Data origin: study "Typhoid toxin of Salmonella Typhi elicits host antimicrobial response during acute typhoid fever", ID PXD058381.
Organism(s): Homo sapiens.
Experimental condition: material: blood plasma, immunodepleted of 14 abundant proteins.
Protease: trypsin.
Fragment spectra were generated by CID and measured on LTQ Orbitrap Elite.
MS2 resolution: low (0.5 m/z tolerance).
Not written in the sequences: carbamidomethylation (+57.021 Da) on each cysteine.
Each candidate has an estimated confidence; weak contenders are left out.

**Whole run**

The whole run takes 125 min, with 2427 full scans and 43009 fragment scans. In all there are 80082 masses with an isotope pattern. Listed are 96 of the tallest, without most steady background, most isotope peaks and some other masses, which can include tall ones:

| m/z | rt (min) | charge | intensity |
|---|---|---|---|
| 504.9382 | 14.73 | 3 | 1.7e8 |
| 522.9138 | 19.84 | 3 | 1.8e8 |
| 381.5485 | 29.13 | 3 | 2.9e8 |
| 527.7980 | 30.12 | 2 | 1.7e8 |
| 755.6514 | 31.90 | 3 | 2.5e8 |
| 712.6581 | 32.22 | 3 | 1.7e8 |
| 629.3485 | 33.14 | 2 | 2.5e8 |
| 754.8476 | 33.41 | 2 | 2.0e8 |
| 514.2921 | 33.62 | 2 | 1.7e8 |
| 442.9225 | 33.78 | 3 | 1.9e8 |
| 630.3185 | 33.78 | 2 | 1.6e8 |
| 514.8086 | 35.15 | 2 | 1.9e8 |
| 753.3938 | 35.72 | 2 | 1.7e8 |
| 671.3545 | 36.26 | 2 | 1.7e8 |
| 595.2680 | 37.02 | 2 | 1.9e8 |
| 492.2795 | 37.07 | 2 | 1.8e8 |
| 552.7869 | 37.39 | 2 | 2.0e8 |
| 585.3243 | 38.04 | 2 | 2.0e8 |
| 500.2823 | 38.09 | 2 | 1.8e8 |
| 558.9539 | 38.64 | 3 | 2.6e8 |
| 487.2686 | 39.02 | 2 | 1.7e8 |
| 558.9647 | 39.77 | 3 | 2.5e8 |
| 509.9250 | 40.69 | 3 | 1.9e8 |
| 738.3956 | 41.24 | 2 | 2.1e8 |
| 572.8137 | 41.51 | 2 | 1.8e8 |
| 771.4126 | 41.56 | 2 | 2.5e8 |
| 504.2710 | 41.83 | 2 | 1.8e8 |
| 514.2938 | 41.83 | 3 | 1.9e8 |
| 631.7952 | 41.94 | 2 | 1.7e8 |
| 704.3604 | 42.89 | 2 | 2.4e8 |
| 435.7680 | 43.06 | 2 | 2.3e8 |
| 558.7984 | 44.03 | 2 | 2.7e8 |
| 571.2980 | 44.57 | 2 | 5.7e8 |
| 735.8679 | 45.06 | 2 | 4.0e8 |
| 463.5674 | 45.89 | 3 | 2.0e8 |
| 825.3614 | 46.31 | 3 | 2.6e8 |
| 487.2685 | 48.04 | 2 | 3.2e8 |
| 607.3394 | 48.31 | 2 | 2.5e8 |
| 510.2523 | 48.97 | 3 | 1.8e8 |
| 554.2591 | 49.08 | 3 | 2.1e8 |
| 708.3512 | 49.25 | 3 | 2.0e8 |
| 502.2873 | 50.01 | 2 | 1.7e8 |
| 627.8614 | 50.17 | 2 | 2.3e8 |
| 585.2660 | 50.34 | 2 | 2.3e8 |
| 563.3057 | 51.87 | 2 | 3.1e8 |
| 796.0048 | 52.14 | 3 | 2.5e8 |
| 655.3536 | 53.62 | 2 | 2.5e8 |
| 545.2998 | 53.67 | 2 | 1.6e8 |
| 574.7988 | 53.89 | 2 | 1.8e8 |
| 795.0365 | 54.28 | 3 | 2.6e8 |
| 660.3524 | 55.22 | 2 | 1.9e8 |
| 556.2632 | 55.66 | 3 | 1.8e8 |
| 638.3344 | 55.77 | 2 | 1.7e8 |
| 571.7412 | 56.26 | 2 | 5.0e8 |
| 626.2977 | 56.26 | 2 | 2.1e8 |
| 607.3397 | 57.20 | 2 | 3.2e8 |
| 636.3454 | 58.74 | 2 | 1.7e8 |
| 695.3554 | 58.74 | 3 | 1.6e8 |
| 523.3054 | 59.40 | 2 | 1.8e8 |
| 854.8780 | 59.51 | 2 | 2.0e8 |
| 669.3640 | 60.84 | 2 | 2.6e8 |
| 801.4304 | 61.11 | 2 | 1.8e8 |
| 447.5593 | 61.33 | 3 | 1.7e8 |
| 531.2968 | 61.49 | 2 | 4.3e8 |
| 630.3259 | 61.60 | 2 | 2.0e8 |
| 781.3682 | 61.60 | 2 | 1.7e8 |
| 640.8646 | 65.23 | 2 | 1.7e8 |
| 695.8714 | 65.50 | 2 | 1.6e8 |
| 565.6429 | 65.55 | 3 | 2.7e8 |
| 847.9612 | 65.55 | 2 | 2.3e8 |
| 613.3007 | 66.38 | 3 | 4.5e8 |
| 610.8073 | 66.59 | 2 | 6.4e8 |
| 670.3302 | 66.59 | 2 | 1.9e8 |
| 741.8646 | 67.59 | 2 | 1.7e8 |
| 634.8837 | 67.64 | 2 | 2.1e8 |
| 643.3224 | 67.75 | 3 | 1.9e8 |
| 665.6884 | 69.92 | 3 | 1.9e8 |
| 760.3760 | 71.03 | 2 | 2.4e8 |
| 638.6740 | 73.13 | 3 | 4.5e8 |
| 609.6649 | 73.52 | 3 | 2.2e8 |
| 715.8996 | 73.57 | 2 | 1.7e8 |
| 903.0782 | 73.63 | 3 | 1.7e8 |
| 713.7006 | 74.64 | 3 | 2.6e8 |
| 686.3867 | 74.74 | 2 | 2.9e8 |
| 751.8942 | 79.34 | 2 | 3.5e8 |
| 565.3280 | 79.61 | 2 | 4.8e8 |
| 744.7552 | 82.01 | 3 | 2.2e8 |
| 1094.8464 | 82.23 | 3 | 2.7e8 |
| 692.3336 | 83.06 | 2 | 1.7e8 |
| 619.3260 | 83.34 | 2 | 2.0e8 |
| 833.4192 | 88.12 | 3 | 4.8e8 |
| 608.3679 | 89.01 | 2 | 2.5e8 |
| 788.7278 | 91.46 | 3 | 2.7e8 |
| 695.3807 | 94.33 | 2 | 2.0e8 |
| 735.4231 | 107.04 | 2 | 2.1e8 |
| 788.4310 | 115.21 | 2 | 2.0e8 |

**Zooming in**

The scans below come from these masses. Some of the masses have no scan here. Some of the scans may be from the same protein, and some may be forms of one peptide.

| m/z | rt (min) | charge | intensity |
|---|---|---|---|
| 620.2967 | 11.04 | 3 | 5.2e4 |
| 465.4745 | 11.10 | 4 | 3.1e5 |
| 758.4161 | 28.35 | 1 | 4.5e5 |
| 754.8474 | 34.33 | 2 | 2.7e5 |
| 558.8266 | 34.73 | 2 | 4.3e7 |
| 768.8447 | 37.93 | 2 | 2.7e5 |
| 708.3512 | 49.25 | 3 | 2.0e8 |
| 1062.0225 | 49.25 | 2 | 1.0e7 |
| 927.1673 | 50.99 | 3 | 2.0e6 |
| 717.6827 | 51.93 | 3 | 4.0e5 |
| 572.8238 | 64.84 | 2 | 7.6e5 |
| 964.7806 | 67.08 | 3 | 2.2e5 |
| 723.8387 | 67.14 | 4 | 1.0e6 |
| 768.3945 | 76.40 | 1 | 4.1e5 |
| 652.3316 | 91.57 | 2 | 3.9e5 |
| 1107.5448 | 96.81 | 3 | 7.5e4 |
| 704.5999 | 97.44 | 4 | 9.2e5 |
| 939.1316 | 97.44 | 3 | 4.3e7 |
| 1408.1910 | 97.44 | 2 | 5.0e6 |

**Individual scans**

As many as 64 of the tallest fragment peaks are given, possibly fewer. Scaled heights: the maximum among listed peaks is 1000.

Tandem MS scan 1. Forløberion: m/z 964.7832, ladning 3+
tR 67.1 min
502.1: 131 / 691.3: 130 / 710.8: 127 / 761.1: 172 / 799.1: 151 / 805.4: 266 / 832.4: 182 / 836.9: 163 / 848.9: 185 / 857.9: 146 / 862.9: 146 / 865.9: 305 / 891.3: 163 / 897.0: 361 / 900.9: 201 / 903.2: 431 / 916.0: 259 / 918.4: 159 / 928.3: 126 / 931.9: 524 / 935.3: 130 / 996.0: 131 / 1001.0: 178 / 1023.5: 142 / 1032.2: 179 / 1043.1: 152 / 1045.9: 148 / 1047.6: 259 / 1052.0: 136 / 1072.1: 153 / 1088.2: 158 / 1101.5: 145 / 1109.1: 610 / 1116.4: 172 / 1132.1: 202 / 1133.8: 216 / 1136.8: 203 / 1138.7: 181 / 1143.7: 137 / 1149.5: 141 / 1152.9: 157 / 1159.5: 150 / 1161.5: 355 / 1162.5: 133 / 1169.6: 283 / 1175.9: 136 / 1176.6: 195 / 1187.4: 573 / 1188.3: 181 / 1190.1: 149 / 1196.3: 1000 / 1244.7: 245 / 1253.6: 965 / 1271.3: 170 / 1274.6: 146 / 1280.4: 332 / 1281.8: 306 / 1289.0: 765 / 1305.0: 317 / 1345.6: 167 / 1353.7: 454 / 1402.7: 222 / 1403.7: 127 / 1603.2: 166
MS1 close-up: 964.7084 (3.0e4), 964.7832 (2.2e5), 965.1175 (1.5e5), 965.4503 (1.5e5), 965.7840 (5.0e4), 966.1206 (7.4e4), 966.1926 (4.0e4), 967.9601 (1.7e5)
Rank 1: VSEADSSNADWVTKQLNEINYEDHK
Posterior probability: 0.99
Peaks accounted for: b_5 (502.1); y_5 (691.3); y_6 (805.4); y_14++ (865.9); y_23+++ (903.2); y_7 (918.4); y_24+++ (931.9); y_8 (1047.6); y_17++ (1052.0); b_20++ (1101.5); y_18++ (1109.1); y_19++ (1152.9); y_9 (1161.5); y_20++ (1196.3); y_21++ (1253.6); y_10 (1274.6); y_22++ (1289.0); b_23++ (1305.0); y_23++ (1353.7); y_11 (1402.7); y_11 iso1 (1403.7)

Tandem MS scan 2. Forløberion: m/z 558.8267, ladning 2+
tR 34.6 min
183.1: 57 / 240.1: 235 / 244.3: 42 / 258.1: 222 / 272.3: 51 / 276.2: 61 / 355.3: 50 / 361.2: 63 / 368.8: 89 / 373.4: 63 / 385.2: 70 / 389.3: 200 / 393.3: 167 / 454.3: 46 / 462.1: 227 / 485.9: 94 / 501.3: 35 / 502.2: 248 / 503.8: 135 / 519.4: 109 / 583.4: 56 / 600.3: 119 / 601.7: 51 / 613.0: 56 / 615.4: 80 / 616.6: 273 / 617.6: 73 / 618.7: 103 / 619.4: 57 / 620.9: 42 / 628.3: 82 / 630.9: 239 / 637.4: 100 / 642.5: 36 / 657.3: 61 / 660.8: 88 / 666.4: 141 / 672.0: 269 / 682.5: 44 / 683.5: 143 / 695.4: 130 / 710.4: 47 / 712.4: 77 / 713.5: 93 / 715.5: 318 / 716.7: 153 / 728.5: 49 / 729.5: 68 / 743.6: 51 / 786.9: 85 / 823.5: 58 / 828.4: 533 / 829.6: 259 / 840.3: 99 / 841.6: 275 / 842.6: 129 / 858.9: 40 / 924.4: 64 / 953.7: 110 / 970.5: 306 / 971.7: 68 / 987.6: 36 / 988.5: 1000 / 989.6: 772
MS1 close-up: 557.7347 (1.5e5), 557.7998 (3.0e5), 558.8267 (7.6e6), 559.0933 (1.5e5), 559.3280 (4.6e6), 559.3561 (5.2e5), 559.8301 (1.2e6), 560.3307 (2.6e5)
Rank 1: KCLVNLIEK
Posterior probability: 0.99
Peaks accounted for: y_2-H2O (258.1); b_2-NH3 (272.3); y_2 (276.2); b_3-NH3 (385.2); y_3 (389.3); b_8++ or y_8-H2O++ (485.9); b_4 (501.3); y_4 (502.2); b_5 (615.4); y_5 (616.6); y_5 iso1 (617.6); b_6-H2O (710.4); y_6 (715.5); b_6 (728.5); b_7-H2O (823.5); y_7 (828.4); y_7 iso1 (829.6); b_7 (841.6); b_7 iso1 (842.6); b_8-NH3 (953.7); b_8 (970.5); b_8 iso1 (971.7); y_8 (988.5); y_8 iso1 (989.6)

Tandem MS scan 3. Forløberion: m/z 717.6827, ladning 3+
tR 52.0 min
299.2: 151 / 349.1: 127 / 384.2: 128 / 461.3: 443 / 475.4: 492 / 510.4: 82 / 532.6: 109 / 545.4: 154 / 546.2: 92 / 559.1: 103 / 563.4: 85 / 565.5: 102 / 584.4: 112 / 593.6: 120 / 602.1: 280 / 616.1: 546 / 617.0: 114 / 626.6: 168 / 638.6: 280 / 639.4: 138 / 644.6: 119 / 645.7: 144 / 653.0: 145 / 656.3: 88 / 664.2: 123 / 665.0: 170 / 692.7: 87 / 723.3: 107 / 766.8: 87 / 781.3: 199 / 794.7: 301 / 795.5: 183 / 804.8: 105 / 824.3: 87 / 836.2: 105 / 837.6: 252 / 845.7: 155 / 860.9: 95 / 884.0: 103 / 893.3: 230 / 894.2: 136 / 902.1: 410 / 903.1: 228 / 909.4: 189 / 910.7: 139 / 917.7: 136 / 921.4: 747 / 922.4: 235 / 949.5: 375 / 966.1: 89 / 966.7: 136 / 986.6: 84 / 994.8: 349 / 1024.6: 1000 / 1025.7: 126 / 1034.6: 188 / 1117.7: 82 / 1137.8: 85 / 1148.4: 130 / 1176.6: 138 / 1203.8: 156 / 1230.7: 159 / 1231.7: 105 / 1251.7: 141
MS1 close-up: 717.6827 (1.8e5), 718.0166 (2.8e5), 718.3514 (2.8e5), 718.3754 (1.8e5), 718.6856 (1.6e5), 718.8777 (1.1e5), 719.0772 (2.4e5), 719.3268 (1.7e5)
Rank 1: YGQT(fo)IRPICLPCTEGTTR
Posterior probability: 0.85
Also possible: other - 0.15
Peaks accounted for: b_3 (349.1); y_8++ or b_4-NH3 (461.3); y_5-H2O (545.4); y_5 (563.4); b_10++ (616.1); y_16+++ (644.6); y_13++ (781.3); b_13++ (794.7); y_7 (824.3); y_14++ (837.6); y_15++ (902.1); y_8 (921.4); y_8 iso1 (922.4); y_16++ (966.1); y_17++ (994.8); y_9 (1034.6); b_9 (1117.7); b_10 (1230.7); b_10 iso1 (1231.7)

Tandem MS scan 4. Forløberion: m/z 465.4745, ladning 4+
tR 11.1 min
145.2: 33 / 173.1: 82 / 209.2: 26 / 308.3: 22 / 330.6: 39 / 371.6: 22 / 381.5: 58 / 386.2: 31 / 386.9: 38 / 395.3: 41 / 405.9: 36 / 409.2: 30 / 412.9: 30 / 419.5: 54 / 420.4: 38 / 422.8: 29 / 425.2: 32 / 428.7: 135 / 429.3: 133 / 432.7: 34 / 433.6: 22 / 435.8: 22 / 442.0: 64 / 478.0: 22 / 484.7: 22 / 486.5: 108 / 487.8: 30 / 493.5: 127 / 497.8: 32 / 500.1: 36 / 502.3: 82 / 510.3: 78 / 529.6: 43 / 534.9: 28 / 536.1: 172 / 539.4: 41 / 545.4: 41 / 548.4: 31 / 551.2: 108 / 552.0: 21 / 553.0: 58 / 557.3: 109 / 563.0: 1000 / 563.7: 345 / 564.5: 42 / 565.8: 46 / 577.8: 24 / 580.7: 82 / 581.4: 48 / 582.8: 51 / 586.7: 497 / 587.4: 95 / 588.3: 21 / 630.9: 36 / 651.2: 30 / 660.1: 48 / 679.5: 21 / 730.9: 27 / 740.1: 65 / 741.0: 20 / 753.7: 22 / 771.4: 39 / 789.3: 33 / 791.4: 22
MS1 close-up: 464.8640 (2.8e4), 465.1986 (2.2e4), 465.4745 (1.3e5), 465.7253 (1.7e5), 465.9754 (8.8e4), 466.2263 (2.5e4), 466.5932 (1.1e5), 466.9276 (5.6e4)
Rank 1: TAAHCFTVDDKEHSIK
Posterior probability: 0.99
Peaks accounted for: b_2 (173.1); y_7++ (428.7); y_8++ (486.5); b_9-H2O++ or y_12+++ (493.5); b_9++ (502.3); y_9++ (536.1); b_10-H2O++ or b_10-NH3++ (551.2); y_14+++ (563.0); y_15-H2O+++ (580.7); y_10++ or y_15+++ (586.7); b_7 (789.3)

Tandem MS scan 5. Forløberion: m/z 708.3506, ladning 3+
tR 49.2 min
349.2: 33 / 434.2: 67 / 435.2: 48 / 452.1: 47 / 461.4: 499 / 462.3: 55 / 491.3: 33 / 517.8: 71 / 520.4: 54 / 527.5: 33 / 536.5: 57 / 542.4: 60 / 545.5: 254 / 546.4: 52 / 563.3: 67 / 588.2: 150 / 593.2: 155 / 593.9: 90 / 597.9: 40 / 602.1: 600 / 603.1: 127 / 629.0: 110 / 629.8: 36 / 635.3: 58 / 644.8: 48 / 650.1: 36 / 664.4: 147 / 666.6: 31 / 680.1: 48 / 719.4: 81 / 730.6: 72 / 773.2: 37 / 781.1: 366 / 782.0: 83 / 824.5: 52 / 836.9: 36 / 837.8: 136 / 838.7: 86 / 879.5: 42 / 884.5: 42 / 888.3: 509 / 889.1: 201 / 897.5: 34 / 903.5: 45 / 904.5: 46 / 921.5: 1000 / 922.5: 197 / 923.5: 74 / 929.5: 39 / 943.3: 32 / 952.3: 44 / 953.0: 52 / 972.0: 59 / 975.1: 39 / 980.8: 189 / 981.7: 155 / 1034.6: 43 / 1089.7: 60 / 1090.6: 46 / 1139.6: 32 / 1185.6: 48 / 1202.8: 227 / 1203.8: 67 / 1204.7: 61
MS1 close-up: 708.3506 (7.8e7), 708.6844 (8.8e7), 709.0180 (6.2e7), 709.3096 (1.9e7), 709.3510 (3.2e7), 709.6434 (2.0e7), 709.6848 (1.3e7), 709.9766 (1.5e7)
Against scan 3, this peptide measures about 28.00 Da lighter. Shared peaks include scan 3's b_3, y_7, y_8, y_9 and y_14++. Shifted by that mass, divided by the ion's charge: that scan's b_9 to 1089.7, b_10 to 1202.8, b_10++ to 602.1, y_15++ to 888.3, y_16++ to 952.3.
Rank 1: YGQTIRPICLPCTEGTTR
Posterior probability: 0.99
Peaks accounted for: b_3 (349.2); y_4 (434.2); y_8++ (461.4); y_9++ (517.8); b_9++ (545.5); b_10-H2O++ (593.2); y_10++ (597.9); b_10++ (602.1); y_6 (664.4); b_6 (719.4); b_12++ (730.6); y_13++ or b_13++ (781.1); y_7 (824.5); y_14++ (837.8); y_15++ (888.3); y_8-H2O (903.5); y_8 (921.5); y_8 iso1 (922.5); b_8 (929.5); y_16++ (952.3); b_17++ (975.1); y_17++ (980.8); y_9 (1034.6); b_9 (1089.7); b_9 iso1 (1090.6); b_10 (1202.8); b_10 iso1 (1203.8)

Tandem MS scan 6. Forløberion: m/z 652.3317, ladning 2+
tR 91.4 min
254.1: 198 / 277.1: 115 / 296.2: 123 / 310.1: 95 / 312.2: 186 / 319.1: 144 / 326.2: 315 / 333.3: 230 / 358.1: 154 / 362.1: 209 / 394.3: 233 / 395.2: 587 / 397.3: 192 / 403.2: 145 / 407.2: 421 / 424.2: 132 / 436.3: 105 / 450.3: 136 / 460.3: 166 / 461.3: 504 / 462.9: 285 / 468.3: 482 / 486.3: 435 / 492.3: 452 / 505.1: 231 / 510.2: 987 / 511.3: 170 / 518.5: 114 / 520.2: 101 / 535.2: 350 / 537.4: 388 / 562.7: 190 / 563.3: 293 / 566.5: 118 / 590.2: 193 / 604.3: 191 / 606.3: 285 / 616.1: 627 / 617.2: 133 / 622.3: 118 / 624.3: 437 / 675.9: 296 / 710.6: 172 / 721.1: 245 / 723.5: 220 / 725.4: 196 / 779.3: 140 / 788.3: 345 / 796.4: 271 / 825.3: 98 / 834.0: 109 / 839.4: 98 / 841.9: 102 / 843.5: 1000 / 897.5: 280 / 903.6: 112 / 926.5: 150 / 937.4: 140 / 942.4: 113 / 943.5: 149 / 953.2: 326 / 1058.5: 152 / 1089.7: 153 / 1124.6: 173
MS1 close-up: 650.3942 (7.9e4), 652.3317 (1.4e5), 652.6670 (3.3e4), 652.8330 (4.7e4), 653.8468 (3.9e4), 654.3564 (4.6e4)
Rank 1: (fo)-YGLVTYATYPK
Posterior probability: 0.85
Also possible: other - 0.15
Peaks accounted for: b_3 (362.1); y_3 (407.2); b_4 (461.3); b_6 (725.4); b_7 (796.4); y_7 (843.5); b_8 (897.5); y_8 (942.4)

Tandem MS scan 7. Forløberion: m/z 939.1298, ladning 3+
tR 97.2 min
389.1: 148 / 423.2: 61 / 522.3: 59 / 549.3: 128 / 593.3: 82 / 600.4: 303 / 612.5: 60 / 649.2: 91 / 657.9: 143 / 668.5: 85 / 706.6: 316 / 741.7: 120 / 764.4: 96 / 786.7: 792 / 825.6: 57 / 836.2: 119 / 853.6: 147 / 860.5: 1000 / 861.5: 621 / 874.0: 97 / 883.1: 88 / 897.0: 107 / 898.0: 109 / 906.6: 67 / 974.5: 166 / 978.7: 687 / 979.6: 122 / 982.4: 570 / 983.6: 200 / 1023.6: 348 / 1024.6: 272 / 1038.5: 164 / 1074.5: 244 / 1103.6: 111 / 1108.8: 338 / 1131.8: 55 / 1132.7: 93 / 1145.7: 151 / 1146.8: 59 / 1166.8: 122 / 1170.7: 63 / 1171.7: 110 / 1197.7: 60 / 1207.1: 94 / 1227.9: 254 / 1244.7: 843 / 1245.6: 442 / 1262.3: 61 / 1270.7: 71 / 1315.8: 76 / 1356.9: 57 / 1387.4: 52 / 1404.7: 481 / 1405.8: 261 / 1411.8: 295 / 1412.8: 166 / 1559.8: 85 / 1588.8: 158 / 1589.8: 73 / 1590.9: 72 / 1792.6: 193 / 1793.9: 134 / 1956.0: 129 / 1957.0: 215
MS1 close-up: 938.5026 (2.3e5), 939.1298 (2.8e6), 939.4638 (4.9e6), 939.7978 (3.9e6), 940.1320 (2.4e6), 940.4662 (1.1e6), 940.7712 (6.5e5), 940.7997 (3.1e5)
Rank 1: LLQEGQALEYVCPSGFYPYPVQTR
Posterior probability: 0.99
Peaks accounted for: y_5 (600.4); y_11++ (657.9); y_12++ (706.6); y_13++ (786.7); a_8 (825.6); y_14++ (836.2); b_8 (853.6); y_7 (860.5); y_7 iso1 (861.5); b_16++ (897.0); b_17++ (978.7); y_16++ (982.4); y_8 (1023.6); y_8 iso1 (1024.6); y_17++ (1038.5); y_18++ (1074.5); b_19++ (1108.8); b_10 (1145.7); b_10 iso1 (1146.8); y_20++ (1166.8); y_9 (1170.7); b_21-H2O++ (1197.7); b_21++ (1207.1); b_11 (1244.7); b_11 iso1 (1245.6); b_22++ (1270.7); b_12 (1404.7); b_12 iso1 (1405.8); y_12 (1411.8); y_12 iso1 (1412.8); b_14 (1588.8); b_14 iso1 (1589.8); b_17 (1956.0)

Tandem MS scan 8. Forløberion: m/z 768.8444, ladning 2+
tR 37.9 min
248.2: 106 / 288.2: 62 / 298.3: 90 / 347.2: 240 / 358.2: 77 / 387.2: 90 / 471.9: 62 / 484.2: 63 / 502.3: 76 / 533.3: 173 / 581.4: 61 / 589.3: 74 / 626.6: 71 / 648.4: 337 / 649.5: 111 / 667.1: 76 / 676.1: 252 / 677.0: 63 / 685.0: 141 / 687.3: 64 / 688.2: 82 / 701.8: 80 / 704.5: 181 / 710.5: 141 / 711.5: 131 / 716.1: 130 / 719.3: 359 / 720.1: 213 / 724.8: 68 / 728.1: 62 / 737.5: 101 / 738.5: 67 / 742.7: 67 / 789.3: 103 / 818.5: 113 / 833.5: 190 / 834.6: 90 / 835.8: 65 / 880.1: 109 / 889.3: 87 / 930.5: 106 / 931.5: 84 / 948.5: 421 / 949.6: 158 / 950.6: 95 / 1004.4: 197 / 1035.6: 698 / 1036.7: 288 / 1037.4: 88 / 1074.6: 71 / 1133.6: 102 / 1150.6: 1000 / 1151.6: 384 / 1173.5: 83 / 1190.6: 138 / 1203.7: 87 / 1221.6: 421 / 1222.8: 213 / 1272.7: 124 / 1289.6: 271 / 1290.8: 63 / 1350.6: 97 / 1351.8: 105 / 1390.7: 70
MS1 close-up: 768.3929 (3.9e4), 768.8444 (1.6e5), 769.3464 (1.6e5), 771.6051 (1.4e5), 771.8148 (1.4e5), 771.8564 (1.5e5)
Rank 1: VSEADSS(fo)NADWVTK
Posterior probability: 0.90
Peaks accounted for: y_2 (248.2); a_3 (288.2); b_3-H2O (298.3); y_3 (347.2); b_4 (387.2); b_5-H2O (484.2); b_5 (502.3); y_4 (533.3); b_6 (589.3); y_5 (648.4); y_5 iso1 (649.5); y_12-H2O++ (667.1); y_12++ (676.1); b_7-NH3 (687.3); b_7 (704.5); y_13-H2O++ (710.5); y_6 (719.3); b_8 (818.5); y_7 (833.5); y_7 iso1 (834.6); b_9 (889.3); y_8-H2O (930.5); y_8 (948.5); y_8 iso1 (949.6); b_10 (1004.4); y_9 (1035.6); y_9 iso1 (1036.7); y_10-NH3 (1133.6); y_10 (1150.6); y_10 iso1 (1151.6); b_11-NH3 (1173.5); b_11 (1190.6); y_11 (1221.6); y_11 iso1 (1222.8); b_12-NH3 (1272.7); b_12 (1289.6); y_12 (1350.6); b_13 (1390.7)

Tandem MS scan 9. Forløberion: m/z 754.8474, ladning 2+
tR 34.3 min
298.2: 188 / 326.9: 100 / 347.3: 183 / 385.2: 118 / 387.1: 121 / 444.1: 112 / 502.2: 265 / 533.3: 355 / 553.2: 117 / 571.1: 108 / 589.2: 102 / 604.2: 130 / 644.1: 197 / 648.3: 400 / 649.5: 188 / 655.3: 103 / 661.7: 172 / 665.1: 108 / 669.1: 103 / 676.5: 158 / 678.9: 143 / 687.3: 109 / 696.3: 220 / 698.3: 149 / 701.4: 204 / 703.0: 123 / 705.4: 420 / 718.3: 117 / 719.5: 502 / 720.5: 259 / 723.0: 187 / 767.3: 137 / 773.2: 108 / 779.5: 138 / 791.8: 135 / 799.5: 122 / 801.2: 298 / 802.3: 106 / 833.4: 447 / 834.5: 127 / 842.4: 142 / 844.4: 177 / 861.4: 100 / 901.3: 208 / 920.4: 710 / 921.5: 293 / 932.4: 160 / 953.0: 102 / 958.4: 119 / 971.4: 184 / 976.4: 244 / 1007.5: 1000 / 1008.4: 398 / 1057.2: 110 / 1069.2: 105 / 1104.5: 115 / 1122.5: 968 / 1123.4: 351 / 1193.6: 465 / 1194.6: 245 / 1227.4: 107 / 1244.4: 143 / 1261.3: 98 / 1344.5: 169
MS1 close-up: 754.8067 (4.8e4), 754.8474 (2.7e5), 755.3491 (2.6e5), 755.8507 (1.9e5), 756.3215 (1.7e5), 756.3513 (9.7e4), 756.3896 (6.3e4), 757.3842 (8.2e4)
Relative to scan 8, the neutral mass is about 27.99 Da lighter. Recurring here: that scan's b_4, b_5, b_6, y_3, y_4, y_5, y_6 and y_7. Moved by the same mass: scan 8's b_9 to 861.4, b_10 to 976.4, y_8 to 920.4, y_9 to 1007.5, y_10 to 1122.5.
Rank 1: VSEADSSNADWVTK
Posterior probability: 0.99
Peaks accounted for: b_3-H2O (298.2); y_3 (347.3); b_4 (387.1); b_5 (502.2); y_4 (533.3); b_6-H2O (571.1); b_6 (589.2); y_5 (648.3); y_5 iso1 (649.5); y_6-H2O (701.4); y_13++ (705.4); y_6 (719.5); y_6 iso1 (720.5); b_8-NH3 (773.2); y_7 (833.4); y_7 iso1 (834.5); b_9-NH3 (844.4); b_9 (861.4); y_8 (920.4); y_8 iso1 (921.5); b_10-H2O (958.4); b_10 (976.4); y_9 (1007.5); y_9 iso1 (1008.4); y_10-H2O (1104.5); y_10 (1122.5); y_10 iso1 (1123.4); y_11 (1193.6); y_11 iso1 (1194.6); b_13-H2O (1344.5)

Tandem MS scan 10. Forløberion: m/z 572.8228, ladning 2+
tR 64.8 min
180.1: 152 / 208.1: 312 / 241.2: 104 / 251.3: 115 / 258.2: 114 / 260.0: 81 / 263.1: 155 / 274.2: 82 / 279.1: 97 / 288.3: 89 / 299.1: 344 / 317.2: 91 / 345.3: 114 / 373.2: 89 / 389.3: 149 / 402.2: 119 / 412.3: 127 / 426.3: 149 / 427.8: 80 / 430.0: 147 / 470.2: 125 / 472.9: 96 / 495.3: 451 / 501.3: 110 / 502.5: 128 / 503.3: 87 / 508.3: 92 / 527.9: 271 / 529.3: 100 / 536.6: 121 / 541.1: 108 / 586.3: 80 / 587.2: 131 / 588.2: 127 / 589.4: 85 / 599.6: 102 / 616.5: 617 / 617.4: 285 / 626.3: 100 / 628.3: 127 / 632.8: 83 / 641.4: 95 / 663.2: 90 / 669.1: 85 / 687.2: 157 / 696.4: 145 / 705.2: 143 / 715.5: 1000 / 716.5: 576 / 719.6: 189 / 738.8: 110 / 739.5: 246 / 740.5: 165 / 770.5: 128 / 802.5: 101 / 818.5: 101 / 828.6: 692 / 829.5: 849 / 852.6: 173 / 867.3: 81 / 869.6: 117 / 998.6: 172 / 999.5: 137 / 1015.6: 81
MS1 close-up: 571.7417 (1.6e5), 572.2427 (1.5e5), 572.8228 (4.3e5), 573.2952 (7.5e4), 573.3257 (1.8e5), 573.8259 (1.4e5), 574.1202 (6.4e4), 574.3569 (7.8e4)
Compared with scan 2, this peptide measures about 27.99 Da heavier. Recurring here: that scan's y_3, y_4, y_5, y_6 and y_7. Moved by the same mass: that scan's b_4 to 529.3, b_7 to 869.6, b_8 to 998.6.
Rank 1: K(fo)CLVNLIEK
Posterior probability: 0.60
Also possible: (fo)-KCLVNLIEK - 0.30
The fragments leave the site open.
Peaks accounted for (top candidate): y_2-H2O (258.2); b_2-H2O (299.1); b_2 (317.2); y_3 (389.3); a_3 (402.2); b_3-H2O (412.3); y_8++ (495.3); y_4 (502.5); b_4 (529.3); y_5 (616.5); y_5 iso1 (617.4); b_5-NH3 (626.3); y_6 (715.5); y_6 iso1 (716.5); y_7 (828.6); b_7-NH3 (852.6); b_7 (869.6); b_8 (998.6); b_8 iso1 (999.5)

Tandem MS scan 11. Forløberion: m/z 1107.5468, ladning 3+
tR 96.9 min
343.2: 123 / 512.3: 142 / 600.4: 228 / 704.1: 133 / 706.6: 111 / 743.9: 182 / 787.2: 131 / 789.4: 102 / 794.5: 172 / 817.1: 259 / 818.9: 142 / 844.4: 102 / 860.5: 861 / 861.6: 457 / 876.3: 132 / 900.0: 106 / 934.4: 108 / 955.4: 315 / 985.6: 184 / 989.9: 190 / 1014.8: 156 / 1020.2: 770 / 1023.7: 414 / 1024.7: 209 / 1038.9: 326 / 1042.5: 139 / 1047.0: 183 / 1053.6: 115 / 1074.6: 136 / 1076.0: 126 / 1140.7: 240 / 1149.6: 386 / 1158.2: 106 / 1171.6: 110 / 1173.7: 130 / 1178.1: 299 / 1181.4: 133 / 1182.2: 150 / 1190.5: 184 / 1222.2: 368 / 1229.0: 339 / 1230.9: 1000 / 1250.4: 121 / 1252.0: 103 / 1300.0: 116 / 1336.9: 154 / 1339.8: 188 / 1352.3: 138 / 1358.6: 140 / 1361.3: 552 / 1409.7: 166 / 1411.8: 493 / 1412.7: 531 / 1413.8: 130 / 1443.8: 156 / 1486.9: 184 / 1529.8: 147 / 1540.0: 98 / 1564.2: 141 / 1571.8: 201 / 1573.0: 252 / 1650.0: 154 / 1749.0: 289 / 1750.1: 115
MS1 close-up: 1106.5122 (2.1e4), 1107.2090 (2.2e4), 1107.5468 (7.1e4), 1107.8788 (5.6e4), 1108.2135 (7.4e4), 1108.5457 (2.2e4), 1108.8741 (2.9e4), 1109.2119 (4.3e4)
Rank 1: no reliable match

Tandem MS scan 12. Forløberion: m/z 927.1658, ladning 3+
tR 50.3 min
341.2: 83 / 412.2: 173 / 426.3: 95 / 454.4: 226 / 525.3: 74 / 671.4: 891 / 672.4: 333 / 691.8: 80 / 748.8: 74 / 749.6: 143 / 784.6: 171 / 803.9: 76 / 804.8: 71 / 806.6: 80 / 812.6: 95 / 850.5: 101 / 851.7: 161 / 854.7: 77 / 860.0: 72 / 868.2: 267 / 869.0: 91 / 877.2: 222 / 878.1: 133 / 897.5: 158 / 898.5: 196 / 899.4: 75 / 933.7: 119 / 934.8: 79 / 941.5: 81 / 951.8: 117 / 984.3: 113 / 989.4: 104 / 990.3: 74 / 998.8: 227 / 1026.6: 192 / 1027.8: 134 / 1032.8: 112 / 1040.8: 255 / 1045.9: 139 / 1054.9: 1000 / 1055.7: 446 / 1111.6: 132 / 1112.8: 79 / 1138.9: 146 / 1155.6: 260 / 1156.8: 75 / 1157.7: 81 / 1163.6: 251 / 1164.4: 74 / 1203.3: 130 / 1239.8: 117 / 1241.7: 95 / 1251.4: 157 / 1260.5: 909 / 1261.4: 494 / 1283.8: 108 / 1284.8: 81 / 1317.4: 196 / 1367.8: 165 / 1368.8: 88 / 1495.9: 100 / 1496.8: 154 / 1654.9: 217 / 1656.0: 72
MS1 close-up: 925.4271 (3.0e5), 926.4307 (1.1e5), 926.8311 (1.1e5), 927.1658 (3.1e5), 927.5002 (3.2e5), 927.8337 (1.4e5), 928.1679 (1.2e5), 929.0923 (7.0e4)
Rank 1: ALRLPPTTTCQQ(deam)QKEELLPAQDIK
Posterior probability: 0.30
Also possible: ALRLPPTTTCQQQ(deam)KEELLPAQDIK - 0.25; ALRLPPTTTCQQQKEELLPAQDIK via the M+1 peak - 0.20; ALRLPPTTTCQ(deam)QQKEELLPAQDIK - 0.10
Peaks accounted for (top candidate): b_3 (341.2); b_4 (454.4); y_6 (671.4); y_6 iso1 (672.4); b_13++ (748.8); y_7 (784.6); b_14-H2O++ (803.9); b_8 (850.5); y_22-H2O+++ (860.0); y_8 (897.5); b_9 (951.8); b_17++ (998.8); y_9 (1026.6); y_9 iso1 (1027.8); b_18++ (1054.9); b_10 (1111.6); b_10 iso1 (1112.8); b_20++ (1138.9); y_10 (1155.6); y_10 iso1 (1156.8); y_20++ (1163.6); b_21++ (1203.3); b_11 (1239.8); b_22++ (1260.5); y_11 (1283.8); y_11 iso1 (1284.8); b_23++ (1317.4); b_13 (1496.8)

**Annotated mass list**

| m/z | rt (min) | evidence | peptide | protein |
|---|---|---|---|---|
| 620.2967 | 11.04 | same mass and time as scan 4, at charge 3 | TAAHCFTVDDKEHSIK | CFB |
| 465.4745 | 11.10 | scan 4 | TAAHCFTVDDKEHSIK | CFB |
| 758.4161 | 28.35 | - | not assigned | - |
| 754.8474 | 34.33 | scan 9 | VSEADSSNADWVTK | CFB |
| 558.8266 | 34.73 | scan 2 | KCLVNLIEK | CFB |
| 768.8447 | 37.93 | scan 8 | VSEADSS(fo)NADWVTK | CFB |
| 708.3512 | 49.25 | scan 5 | YGQTIRPICLPCTEGTTR | CFB |
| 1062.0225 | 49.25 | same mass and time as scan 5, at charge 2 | YGQTIRPICLPCTEGTTR | CFB |
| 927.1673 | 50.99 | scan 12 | ALRLPPTTTCQQ(deam)QKEELLPAQDIK (modification uncertain) | CFB |
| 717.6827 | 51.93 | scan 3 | YGQT(fo)IRPICLPCTEGTTR | CFB |
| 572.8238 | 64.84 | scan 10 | K(fo)CLVNLIEK (site uncertain) | CFB |
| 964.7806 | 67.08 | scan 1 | VSEADSSNADWVTKQLNEINYEDHK | CFB |
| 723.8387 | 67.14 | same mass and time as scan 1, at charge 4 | VSEADSSNADWVTKQLNEINYEDHK | CFB |
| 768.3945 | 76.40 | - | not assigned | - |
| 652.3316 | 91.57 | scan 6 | (fo)-YGLVTYATYPK | CFB |
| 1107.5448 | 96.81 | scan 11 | not assigned | - |
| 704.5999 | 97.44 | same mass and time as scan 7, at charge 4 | LLQEGQALEYVCPSGFYPYPVQTR | CFB |
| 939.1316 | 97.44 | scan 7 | LLQEGQALEYVCPSGFYPYPVQTR | CFB |
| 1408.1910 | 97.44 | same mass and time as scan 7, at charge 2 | LLQEGQALEYVCPSGFYPYPVQTR | CFB |

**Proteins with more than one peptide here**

- Scans 1, 2, 3, 4, 5, 6, 7, 8, 9, 10 and 12: 8 peptides of Complement factor B (CFB, P00751). These scans cover residues 51-74, 291-299, 309-319, 324-348, 523-538 and 588-629 of its 764 residues.